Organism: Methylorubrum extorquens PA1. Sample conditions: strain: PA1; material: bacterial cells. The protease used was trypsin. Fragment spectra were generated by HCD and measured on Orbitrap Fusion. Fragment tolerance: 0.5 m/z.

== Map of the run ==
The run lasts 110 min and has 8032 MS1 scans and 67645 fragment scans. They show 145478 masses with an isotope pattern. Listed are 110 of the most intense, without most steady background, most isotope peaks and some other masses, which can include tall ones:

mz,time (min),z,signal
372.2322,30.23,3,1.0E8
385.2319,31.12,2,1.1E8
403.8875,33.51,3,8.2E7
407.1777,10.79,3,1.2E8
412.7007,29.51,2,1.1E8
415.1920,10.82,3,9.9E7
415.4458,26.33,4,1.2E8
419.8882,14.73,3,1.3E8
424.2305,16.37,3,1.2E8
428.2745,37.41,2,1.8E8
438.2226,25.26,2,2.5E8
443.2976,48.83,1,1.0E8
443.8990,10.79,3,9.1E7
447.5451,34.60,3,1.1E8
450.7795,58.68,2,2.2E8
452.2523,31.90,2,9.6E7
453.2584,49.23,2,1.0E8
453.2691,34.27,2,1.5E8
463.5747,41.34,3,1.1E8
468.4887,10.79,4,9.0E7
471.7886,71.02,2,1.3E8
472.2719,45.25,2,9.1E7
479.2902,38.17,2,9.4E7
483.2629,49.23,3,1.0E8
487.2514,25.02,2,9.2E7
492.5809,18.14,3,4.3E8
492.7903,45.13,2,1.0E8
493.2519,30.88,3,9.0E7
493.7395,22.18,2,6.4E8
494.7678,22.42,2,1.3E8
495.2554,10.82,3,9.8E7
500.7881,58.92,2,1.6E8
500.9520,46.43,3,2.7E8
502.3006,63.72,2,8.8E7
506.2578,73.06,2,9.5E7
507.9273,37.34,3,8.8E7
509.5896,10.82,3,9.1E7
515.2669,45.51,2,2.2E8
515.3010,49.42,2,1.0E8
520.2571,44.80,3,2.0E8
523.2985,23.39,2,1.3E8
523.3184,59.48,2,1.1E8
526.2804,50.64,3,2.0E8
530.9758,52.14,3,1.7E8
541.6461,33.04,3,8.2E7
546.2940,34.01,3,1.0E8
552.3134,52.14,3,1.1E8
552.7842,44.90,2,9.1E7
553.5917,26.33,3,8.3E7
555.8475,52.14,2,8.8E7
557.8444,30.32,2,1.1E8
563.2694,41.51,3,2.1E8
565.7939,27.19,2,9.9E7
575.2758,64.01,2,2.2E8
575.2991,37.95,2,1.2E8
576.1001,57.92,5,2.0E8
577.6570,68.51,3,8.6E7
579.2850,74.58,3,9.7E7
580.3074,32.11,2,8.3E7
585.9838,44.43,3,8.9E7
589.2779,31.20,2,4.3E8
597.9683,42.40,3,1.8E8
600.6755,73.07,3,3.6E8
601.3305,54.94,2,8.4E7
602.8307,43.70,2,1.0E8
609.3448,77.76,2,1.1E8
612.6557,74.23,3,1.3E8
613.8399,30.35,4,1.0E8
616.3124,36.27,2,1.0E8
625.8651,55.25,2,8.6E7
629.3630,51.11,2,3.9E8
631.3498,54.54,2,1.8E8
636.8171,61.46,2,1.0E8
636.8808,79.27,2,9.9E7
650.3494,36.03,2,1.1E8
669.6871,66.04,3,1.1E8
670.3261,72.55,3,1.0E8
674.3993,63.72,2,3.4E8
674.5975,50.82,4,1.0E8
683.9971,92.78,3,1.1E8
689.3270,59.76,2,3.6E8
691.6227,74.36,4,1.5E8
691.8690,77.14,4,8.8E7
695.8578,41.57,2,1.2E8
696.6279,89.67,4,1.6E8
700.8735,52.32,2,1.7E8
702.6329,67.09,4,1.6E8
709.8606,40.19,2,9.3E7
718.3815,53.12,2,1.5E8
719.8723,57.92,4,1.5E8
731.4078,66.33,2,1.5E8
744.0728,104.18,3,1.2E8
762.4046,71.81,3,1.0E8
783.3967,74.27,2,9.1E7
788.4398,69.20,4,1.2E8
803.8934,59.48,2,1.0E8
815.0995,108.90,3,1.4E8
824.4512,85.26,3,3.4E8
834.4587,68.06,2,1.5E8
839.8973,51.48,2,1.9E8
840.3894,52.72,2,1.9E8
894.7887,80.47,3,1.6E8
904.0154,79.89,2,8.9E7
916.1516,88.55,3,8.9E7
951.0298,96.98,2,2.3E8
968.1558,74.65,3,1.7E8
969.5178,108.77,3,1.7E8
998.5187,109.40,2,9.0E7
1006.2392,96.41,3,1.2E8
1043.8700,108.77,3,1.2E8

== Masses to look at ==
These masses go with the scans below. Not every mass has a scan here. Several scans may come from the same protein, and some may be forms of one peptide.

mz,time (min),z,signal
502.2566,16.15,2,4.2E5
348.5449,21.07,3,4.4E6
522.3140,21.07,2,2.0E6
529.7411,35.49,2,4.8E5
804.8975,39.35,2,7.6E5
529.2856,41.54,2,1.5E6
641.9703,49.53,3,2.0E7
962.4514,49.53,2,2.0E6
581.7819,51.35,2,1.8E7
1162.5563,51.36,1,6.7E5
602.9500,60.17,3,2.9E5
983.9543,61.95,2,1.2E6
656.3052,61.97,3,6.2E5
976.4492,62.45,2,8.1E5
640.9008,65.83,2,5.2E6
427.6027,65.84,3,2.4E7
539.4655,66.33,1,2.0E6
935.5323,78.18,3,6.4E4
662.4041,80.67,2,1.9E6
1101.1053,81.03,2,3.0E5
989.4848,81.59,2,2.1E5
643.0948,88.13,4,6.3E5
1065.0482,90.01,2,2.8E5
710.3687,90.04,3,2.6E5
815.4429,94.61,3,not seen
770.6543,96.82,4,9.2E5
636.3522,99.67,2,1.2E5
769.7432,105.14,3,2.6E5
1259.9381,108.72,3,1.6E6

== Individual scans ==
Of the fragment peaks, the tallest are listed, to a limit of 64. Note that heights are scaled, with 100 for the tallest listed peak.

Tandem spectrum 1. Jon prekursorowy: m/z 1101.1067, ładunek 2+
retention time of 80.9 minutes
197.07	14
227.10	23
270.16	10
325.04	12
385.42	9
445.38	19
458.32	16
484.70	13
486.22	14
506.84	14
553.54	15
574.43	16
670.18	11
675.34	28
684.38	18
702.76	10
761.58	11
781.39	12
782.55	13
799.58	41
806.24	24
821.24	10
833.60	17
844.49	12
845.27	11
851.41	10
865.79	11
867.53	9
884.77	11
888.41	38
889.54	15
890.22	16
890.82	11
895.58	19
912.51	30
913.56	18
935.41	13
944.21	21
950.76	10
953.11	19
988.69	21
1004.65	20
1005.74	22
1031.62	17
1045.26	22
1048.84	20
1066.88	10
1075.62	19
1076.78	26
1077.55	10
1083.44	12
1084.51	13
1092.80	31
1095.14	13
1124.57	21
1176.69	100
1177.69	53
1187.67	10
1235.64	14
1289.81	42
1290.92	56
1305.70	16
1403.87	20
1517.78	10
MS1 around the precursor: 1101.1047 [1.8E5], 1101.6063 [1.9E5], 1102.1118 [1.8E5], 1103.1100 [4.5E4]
Proposed peptides:
  ILAESGLDLITADTLTEAARK (confidence 0.99)
Source protein: Succinate--CoA ligase [ADP-forming] subunit beta (mtkA, A0A1S1P402, Methylorubrum extorquens)
Annotation: b2 227.10; a3 270.16; y4 445.38; a5 486.22; b6-H2O 553.54; y5 574.43; y6 675.34; b7 684.38; b8-H2O 781.39; b8 799.58; y16²⁺ 844.49; y17²⁺ 888.41; b9 912.51; b9 M+1 913.56; y9 1004.65; y10 1075.62; y11 1176.69; y11 M+1 1177.69; y12 1289.81; y14 1517.78

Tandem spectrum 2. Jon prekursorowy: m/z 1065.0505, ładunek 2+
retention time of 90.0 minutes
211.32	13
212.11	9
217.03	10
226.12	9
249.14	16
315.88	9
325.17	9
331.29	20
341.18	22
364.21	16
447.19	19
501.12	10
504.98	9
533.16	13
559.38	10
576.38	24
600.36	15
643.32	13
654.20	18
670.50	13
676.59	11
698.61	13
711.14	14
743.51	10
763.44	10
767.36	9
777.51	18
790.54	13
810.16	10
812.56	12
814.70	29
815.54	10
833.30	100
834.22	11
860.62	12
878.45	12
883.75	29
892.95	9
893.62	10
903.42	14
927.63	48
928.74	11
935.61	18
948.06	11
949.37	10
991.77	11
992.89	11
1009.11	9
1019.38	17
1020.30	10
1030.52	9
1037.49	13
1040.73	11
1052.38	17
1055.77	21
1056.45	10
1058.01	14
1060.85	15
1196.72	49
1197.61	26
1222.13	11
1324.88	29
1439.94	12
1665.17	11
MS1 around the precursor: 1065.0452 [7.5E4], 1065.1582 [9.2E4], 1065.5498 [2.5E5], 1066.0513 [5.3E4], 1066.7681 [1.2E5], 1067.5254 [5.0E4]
Proposed peptides:
  SEFTPAGDQPTAIAALVEGVR (confidence 0.99)
Source protein: UvrABC system protein B (uvrB, A0AAX3WCL1, Methylorubrum extorquens)
Annotation: b2 217.03; y3 331.29; b3 364.21; b4-H2O 447.19; y5 559.38; y7 743.51; y17²⁺ 833.30; y18²⁺ 883.75; y9 927.63; y9 M+1 928.74; b10 1030.52; y12 1196.72; y12 M+1 1197.61; y13 1324.88; y14 1439.94

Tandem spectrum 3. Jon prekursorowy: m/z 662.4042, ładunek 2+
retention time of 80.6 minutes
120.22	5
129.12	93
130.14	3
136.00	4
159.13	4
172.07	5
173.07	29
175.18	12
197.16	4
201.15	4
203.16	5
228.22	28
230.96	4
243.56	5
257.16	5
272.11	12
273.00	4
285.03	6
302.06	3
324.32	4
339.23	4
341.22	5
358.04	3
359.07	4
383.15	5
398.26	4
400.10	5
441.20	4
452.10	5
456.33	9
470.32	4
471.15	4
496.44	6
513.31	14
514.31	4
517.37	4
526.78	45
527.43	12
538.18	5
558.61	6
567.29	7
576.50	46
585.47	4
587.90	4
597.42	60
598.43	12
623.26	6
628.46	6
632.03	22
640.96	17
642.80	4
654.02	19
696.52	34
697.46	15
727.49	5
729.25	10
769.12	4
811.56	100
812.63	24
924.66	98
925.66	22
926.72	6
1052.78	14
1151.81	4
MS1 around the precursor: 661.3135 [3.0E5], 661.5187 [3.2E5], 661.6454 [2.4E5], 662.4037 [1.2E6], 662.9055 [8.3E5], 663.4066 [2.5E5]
Proposed peptides:
  (+43.01)-EVKIDVPLIVR (confidence 0.85)
  other (confidence 0.15)
Source protein: Succinate--CoA ligase [ADP-forming] subunit beta (mtkA, A0A1S1P402, Methylorubrum extorquens)
Annotation: b1 173.07; y1 175.18; y2-NH3 257.16; b2 272.11; b3-NH3 383.15; b4-NH3 496.44; b4 513.31; b4 M+1 514.31; y9²⁺ 526.78; y10²⁺ 576.50; y5 597.42; y5 M+1 598.43; b5 628.46; y6 696.52; y6 M+1 697.46; b6 727.49; y7 811.56; y7 M+1 812.63; y8 924.66; y8 M+1 925.66; y9 1052.78; y10 1151.81

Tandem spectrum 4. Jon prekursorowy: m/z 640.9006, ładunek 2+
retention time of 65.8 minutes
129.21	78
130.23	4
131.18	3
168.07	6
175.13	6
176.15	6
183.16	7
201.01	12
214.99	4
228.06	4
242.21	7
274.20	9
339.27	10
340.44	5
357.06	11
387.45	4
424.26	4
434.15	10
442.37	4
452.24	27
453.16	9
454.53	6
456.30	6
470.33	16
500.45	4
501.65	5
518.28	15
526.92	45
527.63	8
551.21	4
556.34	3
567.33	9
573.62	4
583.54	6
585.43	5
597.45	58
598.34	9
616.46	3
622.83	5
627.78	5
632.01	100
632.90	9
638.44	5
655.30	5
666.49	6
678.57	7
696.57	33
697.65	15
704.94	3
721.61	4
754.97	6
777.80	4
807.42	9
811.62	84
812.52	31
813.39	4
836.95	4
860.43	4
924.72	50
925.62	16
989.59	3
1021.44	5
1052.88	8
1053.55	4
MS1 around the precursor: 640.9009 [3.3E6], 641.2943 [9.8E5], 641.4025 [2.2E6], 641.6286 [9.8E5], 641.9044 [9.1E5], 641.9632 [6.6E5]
Against scan 3, this peptide measures about 43.01 Da lighter. The peaks in common include that scan's y1, y5, y6, y7, y8, y9 and y9²⁺. Moved by the same mass: that scan's b4 to 470.33, b5 to 585.43.
Proposed peptides:
  EVKIDVPLIVR (confidence 0.99)
Source protein: Succinate--CoA ligase [ADP-forming] subunit beta (mtkA, A0A1S1P402, Methylorubrum extorquens)
Annotation: y1 175.13; y2 274.20; b3-H2O 339.27; y3 387.45; a4 442.37; b4-H2O 452.24; b4-H2O M+1 453.16; b4 470.33; y4 500.45; y9²⁺ 526.92; b5-H2O 567.33; b5 585.43; y5 597.45; y5 M+1 598.34; precursor-H2O²⁺ 632.01; b6-H2O 666.49; y6-H2O 678.57; y6 696.57; y6 M+1 697.65; y7 811.62; y7 M+1 812.52; y8 924.72; y8 M+1 925.62; b9-H2O 989.59; y9 1052.88

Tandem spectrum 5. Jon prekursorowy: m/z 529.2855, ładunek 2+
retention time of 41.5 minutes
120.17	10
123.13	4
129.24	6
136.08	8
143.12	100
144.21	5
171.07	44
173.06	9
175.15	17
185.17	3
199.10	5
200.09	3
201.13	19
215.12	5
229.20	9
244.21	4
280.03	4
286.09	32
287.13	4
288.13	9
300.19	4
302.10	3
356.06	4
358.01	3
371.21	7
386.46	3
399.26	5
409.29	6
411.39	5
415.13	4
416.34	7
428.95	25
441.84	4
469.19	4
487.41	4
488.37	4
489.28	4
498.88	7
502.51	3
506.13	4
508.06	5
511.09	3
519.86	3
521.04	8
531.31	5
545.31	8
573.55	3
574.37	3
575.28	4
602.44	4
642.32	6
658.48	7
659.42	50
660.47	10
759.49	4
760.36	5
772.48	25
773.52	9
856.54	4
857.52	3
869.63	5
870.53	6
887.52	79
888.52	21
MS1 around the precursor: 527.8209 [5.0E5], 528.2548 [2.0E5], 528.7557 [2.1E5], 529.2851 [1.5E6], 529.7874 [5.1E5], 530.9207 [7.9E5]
Proposed peptides:
  AVDLENQLR (confidence 0.99)
Source protein: Uncharacterized protein (KEC54_03890, A0AAX3WIY2, Methylorubrum extorquens)
Annotation: a2 143.12; b2 171.07; y1 175.15; b3 286.09; y2 288.13; y3 416.34; y5 659.42; y5 M+1 660.47; y6 772.48; y6 M+1 773.52; y7-NH3 870.53; y7 887.52; y7 M+1 888.52

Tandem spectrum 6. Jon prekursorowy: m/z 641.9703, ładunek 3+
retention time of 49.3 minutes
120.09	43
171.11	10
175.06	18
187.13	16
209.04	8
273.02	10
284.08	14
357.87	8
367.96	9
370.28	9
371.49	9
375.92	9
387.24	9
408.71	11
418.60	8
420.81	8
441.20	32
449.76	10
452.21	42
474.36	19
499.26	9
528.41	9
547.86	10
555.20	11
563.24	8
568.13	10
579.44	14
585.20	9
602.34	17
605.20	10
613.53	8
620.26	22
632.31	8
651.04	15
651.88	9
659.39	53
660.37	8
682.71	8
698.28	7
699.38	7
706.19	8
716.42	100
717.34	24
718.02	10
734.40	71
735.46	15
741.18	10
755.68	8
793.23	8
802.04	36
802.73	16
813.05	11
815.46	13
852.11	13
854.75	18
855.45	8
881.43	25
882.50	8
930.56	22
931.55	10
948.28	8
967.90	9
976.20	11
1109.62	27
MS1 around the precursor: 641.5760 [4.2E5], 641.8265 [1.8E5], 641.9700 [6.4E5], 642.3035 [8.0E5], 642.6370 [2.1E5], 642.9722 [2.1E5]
Proposed peptides:
  HAGGEPANFLDVGGGASPDR (confidence 0.99)
Source protein: Succinate--CoA ligase [ADP-forming] subunit beta (mtkA, A0A1S1P402, Methylorubrum extorquens)
Annotation: immonium F 120.09; y1 175.06; b2 209.04; b8²⁺ 367.96; y3-NH3 370.28; y3 387.24; b9²⁺ 441.20; b5 452.21; y4 474.36; y6 602.34; b12²⁺ 605.20; b7 620.26; y7 659.39; y7 M+1 660.37; y8-H2O 698.28; y8-NH3 699.38; y8 716.42; b8 734.40; b8 M+1 735.46; y9 815.46; b9 881.43; b9 M+1 882.50; y10 930.56; y10 M+1 931.55; b11 1109.62

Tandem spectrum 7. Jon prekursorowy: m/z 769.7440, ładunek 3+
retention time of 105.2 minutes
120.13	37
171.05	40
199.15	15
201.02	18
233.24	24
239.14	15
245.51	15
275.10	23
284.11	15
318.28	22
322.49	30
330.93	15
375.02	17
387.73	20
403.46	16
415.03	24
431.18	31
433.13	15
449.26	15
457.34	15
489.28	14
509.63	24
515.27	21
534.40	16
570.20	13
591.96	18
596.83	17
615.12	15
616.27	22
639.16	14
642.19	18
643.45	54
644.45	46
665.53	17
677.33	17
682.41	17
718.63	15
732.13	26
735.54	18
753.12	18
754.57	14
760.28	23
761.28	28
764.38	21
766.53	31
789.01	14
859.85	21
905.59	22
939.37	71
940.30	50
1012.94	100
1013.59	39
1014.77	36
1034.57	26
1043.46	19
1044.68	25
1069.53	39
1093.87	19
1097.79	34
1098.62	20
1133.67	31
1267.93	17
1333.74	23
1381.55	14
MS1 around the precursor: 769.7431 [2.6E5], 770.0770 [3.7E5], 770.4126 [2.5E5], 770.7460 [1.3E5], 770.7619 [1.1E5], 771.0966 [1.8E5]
Proposed peptides:
  IGLFGDEIESIVEFDPLTGKK (confidence 0.99)
Source protein: UvrABC system protein B (uvrB, A0AAX3WCL1, Methylorubrum extorquens)
Annotation: immonium F 120.13; b2 171.05; y2 275.10; b3 284.11; y6²⁺ 322.49; b4 431.18; y4 433.13; y6 643.45; b14-H2O²⁺ 766.53; y8 905.59; y17²⁺ 939.37; y18²⁺ 1012.94; y9 1034.57; b10-H2O 1043.46; y19²⁺ 1069.53; y20²⁺ 1097.79; y10 1133.67; y12 1333.74

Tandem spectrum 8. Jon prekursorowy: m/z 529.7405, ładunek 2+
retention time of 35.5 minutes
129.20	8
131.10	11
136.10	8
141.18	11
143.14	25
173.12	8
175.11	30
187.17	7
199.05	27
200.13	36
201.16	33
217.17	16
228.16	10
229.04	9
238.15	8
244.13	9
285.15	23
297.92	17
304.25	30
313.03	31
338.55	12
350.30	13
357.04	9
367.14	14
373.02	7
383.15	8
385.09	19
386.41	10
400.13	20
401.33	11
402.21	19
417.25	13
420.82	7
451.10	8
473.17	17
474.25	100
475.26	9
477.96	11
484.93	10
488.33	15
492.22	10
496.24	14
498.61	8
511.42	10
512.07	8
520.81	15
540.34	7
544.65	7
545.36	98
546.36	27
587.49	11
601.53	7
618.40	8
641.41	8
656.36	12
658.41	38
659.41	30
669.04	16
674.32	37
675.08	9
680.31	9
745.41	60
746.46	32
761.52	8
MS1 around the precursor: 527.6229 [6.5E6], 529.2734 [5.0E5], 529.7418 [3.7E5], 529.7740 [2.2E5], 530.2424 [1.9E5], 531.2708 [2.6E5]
Proposed peptides:
  (-17.03)-QDASEAGIER (confidence 0.99)
Source protein: Methylthioribose-1-phosphate isomerase (mtnA, B7KZ66, Methylorubrum extorquens)
Annotation: y1 175.11; a2 199.05; y2 304.25; a4 357.04; b4-H2O 367.14; b4 385.09; y3 417.25; y4 474.25; y4 M+1 475.26; b5-H2O 496.24; precursor-H2O²⁺ 520.81; y5 545.36; y5 M+1 546.36; y6-H2O 656.36; y6 674.32

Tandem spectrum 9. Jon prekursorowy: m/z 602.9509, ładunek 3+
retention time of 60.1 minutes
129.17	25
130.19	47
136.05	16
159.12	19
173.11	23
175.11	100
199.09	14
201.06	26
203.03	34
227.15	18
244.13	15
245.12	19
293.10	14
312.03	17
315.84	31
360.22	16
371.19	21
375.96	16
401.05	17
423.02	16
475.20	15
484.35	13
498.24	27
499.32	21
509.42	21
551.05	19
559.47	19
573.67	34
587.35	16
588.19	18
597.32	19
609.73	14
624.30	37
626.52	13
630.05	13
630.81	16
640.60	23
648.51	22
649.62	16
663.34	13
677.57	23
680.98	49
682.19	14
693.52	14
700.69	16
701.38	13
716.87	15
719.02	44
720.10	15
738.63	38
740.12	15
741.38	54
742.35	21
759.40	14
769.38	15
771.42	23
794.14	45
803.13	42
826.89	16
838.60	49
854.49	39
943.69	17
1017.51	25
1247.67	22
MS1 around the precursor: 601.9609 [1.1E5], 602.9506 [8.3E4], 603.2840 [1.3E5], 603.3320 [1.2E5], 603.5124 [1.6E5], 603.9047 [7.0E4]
Proposed peptides:
  MAEDLTEYLHENSVR (confidence 0.99)
Source protein: UvrABC system protein B (uvrB, A0AAX3WCL1, Methylorubrum extorquens)
Annotation: immonium Y 136.05; y1 175.11; b2 203.03; y6²⁺ 371.19; y4 475.20; y8²⁺ 509.42; y14³⁺ 559.47; y9²⁺ 573.67; y10²⁺ 624.30; y11²⁺ 680.98; y12²⁺ 738.63; y6 741.38; y6 M+1 742.35; y13²⁺ 803.13; y14²⁺ 838.60; y7 854.49; y8 1017.51; y10 1247.67

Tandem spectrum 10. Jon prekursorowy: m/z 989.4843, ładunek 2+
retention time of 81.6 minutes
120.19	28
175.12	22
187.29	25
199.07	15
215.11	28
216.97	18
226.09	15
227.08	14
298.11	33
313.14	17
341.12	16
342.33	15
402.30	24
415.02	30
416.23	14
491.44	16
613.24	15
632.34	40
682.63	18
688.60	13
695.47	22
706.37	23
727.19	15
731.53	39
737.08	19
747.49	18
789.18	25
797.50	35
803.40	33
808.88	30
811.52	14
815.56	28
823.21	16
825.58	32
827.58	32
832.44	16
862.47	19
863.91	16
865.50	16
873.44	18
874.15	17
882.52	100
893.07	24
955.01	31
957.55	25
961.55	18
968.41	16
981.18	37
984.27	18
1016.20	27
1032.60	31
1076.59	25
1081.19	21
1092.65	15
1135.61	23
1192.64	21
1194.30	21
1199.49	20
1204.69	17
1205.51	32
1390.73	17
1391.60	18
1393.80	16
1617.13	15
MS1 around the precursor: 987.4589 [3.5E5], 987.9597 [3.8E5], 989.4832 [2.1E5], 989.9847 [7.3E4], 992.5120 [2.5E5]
Proposed peptides:
  TIFPEADGDAVMVIDQTR (confidence 0.99)
Source protein: Methylthioribose-1-phosphate isomerase (mtnA, B7KZ66, Methylorubrum extorquens)
Annotation: immonium F 120.19; y1 175.12; a2 187.29; b2 215.11; y5 632.34; y6 731.53; a8 803.40; y15²⁺ 808.88; y7 862.47; y16²⁺ 882.52; y8 961.55; y9 1032.60; y11 1204.69; y13 1390.73

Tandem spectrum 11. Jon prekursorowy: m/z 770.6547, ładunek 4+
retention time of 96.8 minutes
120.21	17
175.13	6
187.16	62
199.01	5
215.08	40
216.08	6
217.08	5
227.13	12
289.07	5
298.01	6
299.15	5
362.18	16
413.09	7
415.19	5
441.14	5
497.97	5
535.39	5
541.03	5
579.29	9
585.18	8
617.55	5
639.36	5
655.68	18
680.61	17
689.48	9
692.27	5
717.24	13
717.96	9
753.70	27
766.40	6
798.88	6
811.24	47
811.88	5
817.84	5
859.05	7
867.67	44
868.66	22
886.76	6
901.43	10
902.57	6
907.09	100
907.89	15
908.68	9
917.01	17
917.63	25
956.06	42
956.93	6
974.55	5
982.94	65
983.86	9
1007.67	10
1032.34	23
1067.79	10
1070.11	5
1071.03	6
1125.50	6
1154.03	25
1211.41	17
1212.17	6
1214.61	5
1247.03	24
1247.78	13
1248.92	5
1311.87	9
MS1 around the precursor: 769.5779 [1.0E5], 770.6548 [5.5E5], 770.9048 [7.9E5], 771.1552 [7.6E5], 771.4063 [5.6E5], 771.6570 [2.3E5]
Proposed peptides:
  TIFPEADGDAVMVIDQTRLPFAFELKR (confidence 0.99)
Source protein: Methylthioribose-1-phosphate isomerase (mtnA, B7KZ66, Methylorubrum extorquens)
Annotation: immonium F 120.21; y1 175.13; a2 187.16; b2 215.08; b3 362.18; b4-H2O 441.14; y13³⁺ 541.03; y16³⁺ 655.68; y11²⁺ 689.48; y5 692.27; y12²⁺ 753.70; precursor-H2O⁴⁺ 766.40; y13²⁺ 811.24; y14²⁺ 867.67; y24³⁺ 907.09; y15²⁺ 917.01; y25³⁺ 956.06; y16²⁺ 982.94; y8 1007.67; y17²⁺ 1032.34; y18²⁺ 1067.79; y20²⁺ 1154.03; y21²⁺ 1211.41; y22²⁺ 1247.03

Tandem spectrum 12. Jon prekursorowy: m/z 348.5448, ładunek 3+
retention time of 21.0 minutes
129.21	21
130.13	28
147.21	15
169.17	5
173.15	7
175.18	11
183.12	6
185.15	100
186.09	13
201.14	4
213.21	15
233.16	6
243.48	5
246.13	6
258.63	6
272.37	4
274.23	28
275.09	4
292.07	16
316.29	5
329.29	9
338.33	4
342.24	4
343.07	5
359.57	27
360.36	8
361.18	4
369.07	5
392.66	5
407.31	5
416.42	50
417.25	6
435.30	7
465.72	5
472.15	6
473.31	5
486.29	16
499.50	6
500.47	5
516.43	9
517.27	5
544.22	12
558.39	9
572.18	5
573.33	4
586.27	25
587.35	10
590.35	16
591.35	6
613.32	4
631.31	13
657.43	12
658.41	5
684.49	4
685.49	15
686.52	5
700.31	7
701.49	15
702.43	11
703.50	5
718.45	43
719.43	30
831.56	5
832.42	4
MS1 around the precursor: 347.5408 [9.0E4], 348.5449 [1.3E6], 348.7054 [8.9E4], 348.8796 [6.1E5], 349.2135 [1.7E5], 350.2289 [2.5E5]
Proposed peptides:
  LVLSDRNVK (confidence 0.99)
Source protein: Succinate--CoA ligase [ADP-forming] subunit beta (mtkA, A0A1S1P402, Methylorubrum extorquens)
Annotation: y1-H2O 129.21; y1-NH3 130.13; y1 147.21; a2 185.15; b2 213.21; y2 246.13; y5²⁺ 316.29; y6²⁺ 359.57; y7²⁺ 416.42; y4 516.43; y5 631.31; b6 684.49; y6 718.45; y7 831.56

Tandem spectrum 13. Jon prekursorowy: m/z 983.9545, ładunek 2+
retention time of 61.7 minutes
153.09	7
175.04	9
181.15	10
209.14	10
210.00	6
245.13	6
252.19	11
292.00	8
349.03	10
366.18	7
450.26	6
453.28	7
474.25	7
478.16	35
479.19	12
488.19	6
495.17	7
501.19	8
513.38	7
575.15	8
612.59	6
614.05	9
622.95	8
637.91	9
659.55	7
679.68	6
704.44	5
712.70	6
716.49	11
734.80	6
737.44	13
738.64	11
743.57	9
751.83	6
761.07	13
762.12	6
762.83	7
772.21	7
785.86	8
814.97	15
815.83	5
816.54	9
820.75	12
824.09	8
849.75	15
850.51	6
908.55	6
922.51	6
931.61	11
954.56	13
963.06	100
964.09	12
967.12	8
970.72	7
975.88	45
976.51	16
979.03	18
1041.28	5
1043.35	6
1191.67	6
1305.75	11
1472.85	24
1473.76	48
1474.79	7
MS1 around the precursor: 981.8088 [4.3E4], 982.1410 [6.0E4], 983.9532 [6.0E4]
Compared with scan 6, this peptide measures about 43.01 Da heavier. The peaks in common include that scan's y1, y4, y7 and y8. Moved by the same mass: that scan's b2 to 252.19, b5 to 495.17.
Proposed peptides:
  (+43.01)-HAGGEPANFLDVGGGASPDR (confidence 0.90)
Source protein: Succinate--CoA ligase [ADP-forming] subunit beta (mtkA, A0A1S1P402, Methylorubrum extorquens)
Annotation: a1 153.09; y1 175.04; b1 181.15; b2 252.19; b4 366.18; y4 474.25; b5 495.17; y7 659.55; y8 716.49; y18-H2O²⁺ 849.75; precursor-NH3²⁺ 975.88; y15 1472.85

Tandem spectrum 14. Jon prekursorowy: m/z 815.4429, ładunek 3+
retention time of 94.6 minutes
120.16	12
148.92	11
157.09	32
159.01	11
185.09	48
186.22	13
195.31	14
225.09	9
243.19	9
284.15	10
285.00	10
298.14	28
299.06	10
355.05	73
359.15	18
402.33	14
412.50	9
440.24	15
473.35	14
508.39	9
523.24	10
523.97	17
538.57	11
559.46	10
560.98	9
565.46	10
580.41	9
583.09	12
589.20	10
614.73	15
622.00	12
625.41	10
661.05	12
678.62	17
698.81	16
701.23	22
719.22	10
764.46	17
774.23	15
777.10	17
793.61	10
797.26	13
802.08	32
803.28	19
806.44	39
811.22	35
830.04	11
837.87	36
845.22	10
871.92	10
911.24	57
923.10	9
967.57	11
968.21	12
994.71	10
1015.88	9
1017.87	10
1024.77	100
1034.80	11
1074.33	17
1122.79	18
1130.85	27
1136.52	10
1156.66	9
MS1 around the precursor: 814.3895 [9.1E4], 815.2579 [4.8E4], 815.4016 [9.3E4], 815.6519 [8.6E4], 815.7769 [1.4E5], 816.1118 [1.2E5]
Proposed peptides:
  AILVNIFAGINRC(+57.02)DWVAEGVVK (confidence 0.90)
Source protein: Succinate--CoA ligase [ADP-forming] subunit beta (mtkA, A0A1S1P402, Methylorubrum extorquens)
Annotation: immonium F 120.16; a2 157.09; immonium W 159.01; b2 185.09; b3 298.14; y4 402.33; y7 701.23; y14²⁺ 802.08; y15²⁺ 837.87; y16²⁺ 911.24; y17²⁺ 967.57; y18²⁺ 1024.77; y19²⁺ 1074.33; y20²⁺ 1130.85

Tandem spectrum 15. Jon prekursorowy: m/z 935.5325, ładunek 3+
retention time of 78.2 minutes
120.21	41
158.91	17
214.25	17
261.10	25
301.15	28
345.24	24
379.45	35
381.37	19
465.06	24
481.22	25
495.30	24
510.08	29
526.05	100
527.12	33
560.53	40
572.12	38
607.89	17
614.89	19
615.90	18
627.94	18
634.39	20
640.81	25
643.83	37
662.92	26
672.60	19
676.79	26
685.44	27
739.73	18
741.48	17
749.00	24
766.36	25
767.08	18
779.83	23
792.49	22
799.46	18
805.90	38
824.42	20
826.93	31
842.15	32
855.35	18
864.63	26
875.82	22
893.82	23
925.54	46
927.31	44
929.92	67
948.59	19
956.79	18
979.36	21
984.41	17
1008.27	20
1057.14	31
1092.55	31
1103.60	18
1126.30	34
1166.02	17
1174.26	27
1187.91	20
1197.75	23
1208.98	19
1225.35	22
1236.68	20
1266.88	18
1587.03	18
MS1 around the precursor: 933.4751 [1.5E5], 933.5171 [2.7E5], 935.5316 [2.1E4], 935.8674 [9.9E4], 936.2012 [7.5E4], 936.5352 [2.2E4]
Proposed peptides:
  TAGVFAEQVIRPTGLVDPVIEIRPAR (confidence 0.60)
  other (confidence 0.40)
Source protein: UvrABC system protein B (uvrB, A0AAX3WCL1, Methylorubrum extorquens), if the peptide is right
Annotation: immonium F 120.21; a4 301.15; y4-H2O 481.22; y9²⁺ 526.05; y6 741.48; precursor-H2O³⁺ 929.92

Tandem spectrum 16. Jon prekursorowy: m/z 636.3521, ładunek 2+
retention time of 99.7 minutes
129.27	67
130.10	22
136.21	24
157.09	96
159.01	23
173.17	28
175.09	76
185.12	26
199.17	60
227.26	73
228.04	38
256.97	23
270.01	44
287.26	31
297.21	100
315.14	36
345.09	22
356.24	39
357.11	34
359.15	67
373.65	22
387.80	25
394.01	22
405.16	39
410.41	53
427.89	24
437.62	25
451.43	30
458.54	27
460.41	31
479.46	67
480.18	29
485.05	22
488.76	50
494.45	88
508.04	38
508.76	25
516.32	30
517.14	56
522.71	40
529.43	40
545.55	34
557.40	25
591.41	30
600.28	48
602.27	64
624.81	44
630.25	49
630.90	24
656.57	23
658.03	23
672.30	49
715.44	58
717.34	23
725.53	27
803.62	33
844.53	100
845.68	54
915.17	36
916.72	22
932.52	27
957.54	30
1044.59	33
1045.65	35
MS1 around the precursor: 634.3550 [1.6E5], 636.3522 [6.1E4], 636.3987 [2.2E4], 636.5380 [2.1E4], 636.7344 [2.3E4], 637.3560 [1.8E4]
Proposed peptides:
  LTNLDDAAVAIR (confidence 0.80)
  other (confidence 0.20)
Source protein: Methylthioribose-1-phosphate isomerase (mtnA, B7KZ66, Methylorubrum extorquens), if the peptide is right
Annotation: y1-H2O 157.09; y1 175.09; y3 359.15; y5 or y10²⁺ 529.43; b5 557.40; y6 600.28; b6 672.30; y7 715.44

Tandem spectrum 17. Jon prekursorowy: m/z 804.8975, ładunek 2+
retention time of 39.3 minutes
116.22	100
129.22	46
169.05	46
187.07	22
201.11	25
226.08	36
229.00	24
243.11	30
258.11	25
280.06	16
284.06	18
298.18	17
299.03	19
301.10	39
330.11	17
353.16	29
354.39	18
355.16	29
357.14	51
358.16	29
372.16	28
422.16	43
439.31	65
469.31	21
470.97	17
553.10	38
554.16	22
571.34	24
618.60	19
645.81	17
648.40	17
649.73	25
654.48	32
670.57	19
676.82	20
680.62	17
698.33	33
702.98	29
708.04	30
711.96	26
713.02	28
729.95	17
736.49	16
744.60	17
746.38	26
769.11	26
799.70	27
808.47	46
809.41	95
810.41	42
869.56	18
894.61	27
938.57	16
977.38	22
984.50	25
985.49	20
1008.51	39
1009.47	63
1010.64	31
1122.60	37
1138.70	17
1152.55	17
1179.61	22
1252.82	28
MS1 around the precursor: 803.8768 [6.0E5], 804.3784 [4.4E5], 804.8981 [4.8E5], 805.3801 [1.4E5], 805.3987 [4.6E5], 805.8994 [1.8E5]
Proposed peptides:
  NKPVPAETGDIGQDAP (confidence 0.99)
Source protein: Uncharacterized protein (KEC54_03890, A0AAX3WIY2, Methylorubrum extorquens)
Annotation: y1 116.22; y2-H2O 169.05; y2 187.07; b2-NH3 226.08; b2 243.11; y3-H2O 284.06; b4-NH3 422.16; b4 439.31; y5-H2O 469.31; b13²⁺ 654.48; y7-NH3 698.33; b14²⁺ 711.96; b7 736.49; b9 894.61; b10 1009.47; b10 M+1 1010.64; b11 1122.60; y12-H2O 1152.55; b12 1179.61

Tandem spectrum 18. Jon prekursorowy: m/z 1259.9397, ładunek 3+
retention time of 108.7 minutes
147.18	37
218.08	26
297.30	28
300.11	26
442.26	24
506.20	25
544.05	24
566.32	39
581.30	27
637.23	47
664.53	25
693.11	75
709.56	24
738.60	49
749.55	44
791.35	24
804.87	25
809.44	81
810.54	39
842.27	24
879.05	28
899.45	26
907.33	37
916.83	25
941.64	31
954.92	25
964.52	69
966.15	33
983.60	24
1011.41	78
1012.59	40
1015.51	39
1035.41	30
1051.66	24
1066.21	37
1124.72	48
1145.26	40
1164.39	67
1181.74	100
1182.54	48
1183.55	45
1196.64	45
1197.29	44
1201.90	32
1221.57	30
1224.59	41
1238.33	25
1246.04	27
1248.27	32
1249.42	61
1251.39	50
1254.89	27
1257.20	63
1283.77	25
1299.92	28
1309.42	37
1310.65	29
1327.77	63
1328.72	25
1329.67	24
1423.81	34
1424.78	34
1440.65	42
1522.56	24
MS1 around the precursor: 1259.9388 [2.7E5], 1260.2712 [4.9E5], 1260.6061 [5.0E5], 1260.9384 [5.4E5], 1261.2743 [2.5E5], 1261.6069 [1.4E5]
Proposed peptides:
  EAQAAEHNLSYIGLEGEIGC(+57.02)IVNGAGLAMATMDMIK (confidence 0.99)
Source protein: Succinate--CoA ligase [ADP-forming] subunit beta (mtkA, A0A1S1P402, Methylorubrum extorquens)
Annotation: y1 147.18; y4 or y9²⁺ 506.20; y5 637.23; b12²⁺ 664.53; b13²⁺ 693.11; y6 738.60; b14²⁺ 749.55; y7-H2O 791.35; y7 809.44; y7 M+1 810.54; b17²⁺ 907.33; b18-H2O²⁺ or b18-NH3²⁺ 954.92; b9 964.52; y9 1011.41; y9 M+1 1012.59; b10 1051.66; y10 1124.72; y11 1181.74; y11 M+1 1182.54; b11-H2O 1196.64; b24-H2O²⁺ 1254.89; b12 or b26²⁺ 1327.77; y14 1423.81; y14 M+1 1424.78; y15 1522.56

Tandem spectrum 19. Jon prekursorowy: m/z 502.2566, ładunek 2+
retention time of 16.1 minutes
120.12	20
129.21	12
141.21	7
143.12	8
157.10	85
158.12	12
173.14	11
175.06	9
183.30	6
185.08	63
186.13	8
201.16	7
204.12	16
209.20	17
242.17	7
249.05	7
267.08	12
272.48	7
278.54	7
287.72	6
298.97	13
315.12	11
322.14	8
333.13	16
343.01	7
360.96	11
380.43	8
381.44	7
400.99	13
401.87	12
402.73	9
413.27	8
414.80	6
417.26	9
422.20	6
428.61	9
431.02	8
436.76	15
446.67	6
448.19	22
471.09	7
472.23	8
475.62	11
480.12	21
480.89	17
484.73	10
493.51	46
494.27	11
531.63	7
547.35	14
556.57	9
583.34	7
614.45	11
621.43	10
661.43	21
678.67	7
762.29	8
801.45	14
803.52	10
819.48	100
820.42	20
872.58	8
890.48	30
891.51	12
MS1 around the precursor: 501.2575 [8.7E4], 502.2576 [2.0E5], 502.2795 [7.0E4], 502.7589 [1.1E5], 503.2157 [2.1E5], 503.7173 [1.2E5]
Proposed peptides:
  LAGTNVDEGK (confidence 0.99)
Source protein: Succinate--CoA ligase [ADP-forming] subunit beta (mtkA, A0A1S1P402, Methylorubrum extorquens)
Annotation: y1-H2O 129.21; a2 157.10; b2 185.08; y2 204.12; b3 242.17; y3-H2O or a4 315.12; y3 333.13; y4 448.19; precursor-H2O²⁺ 493.51; y5 547.35; y6 661.43; y7 762.29; y8-H2O 801.45; y8 819.48; y8 M+1 820.42; y9-H2O 872.58; y9 890.48; y9 M+1 891.51

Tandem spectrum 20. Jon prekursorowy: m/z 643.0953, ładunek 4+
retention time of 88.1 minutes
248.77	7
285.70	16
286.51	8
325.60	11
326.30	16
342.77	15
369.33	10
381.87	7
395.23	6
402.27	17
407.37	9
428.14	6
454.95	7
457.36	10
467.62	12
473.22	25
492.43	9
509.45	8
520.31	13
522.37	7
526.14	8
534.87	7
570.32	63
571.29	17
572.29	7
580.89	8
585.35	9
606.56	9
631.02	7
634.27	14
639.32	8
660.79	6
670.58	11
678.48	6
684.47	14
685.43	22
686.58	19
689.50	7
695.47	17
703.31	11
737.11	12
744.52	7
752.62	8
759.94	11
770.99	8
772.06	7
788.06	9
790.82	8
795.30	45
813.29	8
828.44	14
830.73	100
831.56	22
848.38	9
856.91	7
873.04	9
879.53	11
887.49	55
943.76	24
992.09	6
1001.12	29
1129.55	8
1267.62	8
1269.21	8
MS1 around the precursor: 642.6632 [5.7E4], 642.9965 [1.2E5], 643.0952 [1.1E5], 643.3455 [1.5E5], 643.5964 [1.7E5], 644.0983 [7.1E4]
Proposed peptides:
  ADRPELMPLDEHLAALLNPALNR (confidence 0.99)
Source protein: UvrABC system protein B (uvrB, A0AAX3WCL1, Methylorubrum extorquens)
Annotation: y6²⁺ 342.77; y3 402.27; b7²⁺ 407.37; y4 473.22; y5 570.32; y5 M+1 571.29; b11²⁺ 634.27; y6 684.47; b12²⁺ 703.31; y21³⁺ or b14²⁺ 795.30; b7 813.29; y15²⁺ or b15²⁺ 830.73; b17²⁺ 943.76; y18²⁺ 1001.12; b11 1267.62

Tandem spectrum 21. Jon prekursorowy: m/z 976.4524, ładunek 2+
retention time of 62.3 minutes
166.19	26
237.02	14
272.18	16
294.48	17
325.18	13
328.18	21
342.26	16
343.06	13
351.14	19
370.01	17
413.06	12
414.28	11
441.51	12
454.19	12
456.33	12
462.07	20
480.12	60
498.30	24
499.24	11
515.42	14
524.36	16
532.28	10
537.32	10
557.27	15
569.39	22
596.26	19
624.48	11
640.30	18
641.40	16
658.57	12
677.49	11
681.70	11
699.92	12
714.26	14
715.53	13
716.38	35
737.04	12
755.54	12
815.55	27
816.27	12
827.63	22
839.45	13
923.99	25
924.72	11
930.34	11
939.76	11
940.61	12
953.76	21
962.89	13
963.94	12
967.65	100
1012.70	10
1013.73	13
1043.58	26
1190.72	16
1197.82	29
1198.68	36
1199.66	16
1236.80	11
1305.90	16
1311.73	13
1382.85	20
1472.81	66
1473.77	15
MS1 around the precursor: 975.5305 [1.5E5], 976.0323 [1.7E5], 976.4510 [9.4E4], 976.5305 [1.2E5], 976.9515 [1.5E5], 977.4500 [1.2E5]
Compared with scan 6, the neutral mass is about 28.00 Da heavier. Shared peaks include that scan's y8, y9 and y10. Shifted by that mass: scan 6's b2 to 237.02, b5 to 480.12.
Proposed peptides:
  (+27.99)-HAGGEPANFLDVGGGASPDR (confidence 0.90)
Source protein: Succinate--CoA ligase [ADP-forming] subunit beta (mtkA, A0A1S1P402, Methylorubrum extorquens)
Annotation: b1 166.19; b2 237.02; y2-H2O 272.18; b4 351.14; y4-H2O 456.33; b5 480.12; y8 716.38; y15²⁺ 737.04; y9 815.55; y10 930.34; precursor-H2O²⁺ 967.65; y11 1043.58; y12 1190.72; b12 1236.80; y15 1472.81; y15 M+1 1473.77

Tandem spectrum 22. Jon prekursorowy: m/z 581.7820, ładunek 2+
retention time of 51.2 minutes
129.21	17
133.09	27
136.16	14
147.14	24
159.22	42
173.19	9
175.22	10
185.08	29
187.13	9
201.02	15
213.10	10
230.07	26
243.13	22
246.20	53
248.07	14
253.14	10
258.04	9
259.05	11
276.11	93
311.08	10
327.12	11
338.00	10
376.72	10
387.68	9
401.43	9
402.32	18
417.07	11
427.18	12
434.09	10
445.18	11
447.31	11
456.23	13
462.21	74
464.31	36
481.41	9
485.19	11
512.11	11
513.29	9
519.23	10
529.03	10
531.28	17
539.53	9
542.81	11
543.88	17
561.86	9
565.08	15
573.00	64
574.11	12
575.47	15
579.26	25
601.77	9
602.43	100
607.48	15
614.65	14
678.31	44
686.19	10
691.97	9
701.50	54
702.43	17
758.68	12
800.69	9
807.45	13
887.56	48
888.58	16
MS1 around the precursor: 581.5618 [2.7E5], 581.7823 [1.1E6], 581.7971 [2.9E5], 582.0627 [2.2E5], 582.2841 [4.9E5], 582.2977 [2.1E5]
Proposed peptides:
  C(+57.02)DWVAEGVVK (confidence 0.99)
Source protein: Succinate--CoA ligase [ADP-forming] subunit beta (mtkA, A0A1S1P402, Methylorubrum extorquens)
Annotation: a1 133.09; y1 147.14; immonium W 159.22; y2 246.20; a2 248.07; b2-H2O 258.04; b2 276.11; y4 402.32; a3 434.09; b3 462.21; y5 531.28; precursor-H2O²⁺ 573.00; y6 602.43; y7 701.50; y7 M+1 702.43; y8 887.56; y8 M+1 888.58

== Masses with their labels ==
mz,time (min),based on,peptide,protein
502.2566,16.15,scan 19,LAGTNVDEGK,mtkA
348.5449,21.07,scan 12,LVLSDRNVK,mtkA
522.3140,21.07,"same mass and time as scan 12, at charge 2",LVLSDRNVK,mtkA
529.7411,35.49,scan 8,(-17.03)-QDASEAGIER,mtnA
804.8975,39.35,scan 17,NKPVPAETGDIGQDAP,Uncharacterized protein (A0AAX3WIY2)
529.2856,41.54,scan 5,AVDLENQLR,Uncharacterized protein (A0AAX3WIY2)
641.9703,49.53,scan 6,HAGGEPANFLDVGGGASPDR,mtkA
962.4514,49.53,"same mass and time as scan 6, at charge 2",HAGGEPANFLDVGGGASPDR,mtkA
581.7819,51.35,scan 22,C(+57.02)DWVAEGVVK,mtkA
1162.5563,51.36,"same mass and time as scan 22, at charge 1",C(+57.02)DWVAEGVVK,mtkA
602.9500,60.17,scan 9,MAEDLTEYLHENSVR,uvrB
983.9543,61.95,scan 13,(+43.01)-HAGGEPANFLDVGGGASPDR,mtkA
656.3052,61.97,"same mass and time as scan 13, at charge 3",(+43.01)-HAGGEPANFLDVGGGASPDR,mtkA
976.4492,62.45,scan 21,(+27.99)-HAGGEPANFLDVGGGASPDR,mtkA
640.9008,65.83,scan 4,EVKIDVPLIVR,mtkA
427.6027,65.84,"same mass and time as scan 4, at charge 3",EVKIDVPLIVR,mtkA
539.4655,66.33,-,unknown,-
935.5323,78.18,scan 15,TAGVFAEQVIRPTGLVDPVIEIRPAR (uncertain),"uvrB, if the peptide is right"
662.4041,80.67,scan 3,(+43.01)-EVKIDVPLIVR,mtkA
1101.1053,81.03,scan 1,ILAESGLDLITADTLTEAARK,mtkA
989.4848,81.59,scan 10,TIFPEADGDAVMVIDQTR,mtnA
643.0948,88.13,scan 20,ADRPELMPLDEHLAALLNPALNR,uvrB
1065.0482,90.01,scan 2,SEFTPAGDQPTAIAALVEGVR,uvrB
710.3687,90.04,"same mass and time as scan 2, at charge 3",SEFTPAGDQPTAIAALVEGVR,uvrB
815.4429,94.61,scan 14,AILVNIFAGINRC(+57.02)DWVAEGVVK,mtkA
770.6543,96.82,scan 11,TIFPEADGDAVMVIDQTRLPFAFELKR,mtnA
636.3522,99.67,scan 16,LTNLDDAAVAIR (uncertain),"mtnA, if the peptide is right"
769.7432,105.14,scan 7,IGLFGDEIESIVEFDPLTGKK,uvrB
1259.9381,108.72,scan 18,EAQAAEHNLSYIGLEGEIGC(+57.02)IVNGAGLAMATMDMIK,mtkA

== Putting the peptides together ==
- Scans 1, 3, 4, 6, 12, 13, 14, 18, 19, 21 and 22: 8 peptides of Succinate--CoA ligase [ADP-forming] subunit beta (mtkA, A0A1S1P402, Methylorubrum extorquens). These scans cover residues 242-297, 304-334, 338-358 and 360-380 of its 390 residues.
- Scans 2, 7, 9 and 20: 4 peptides of UvrABC system protein B (uvrB, A0AAX3WCL1, Methylorubrum extorquens). These scans cover residues 34-56, 186-206, 391-411 and 635-649 of its 916 residues. Scan 15 may belong here too.
- Scans 5 and 17: 2 peptides of Uncharacterized protein (KEC54_03890, A0AAX3WIY2, Methylorubrum extorquens). These scans cover residues 80-88 and 148-163 of its 163 residues.
- Scans 8, 10 and 11: 3 peptides of Methylthioribose-1-phosphate isomerase (mtnA, B7KZ66, Methylorubrum extorquens). These scans cover residues 10-36 and 72-81 of its 365 residues. Scan 16 may belong here too.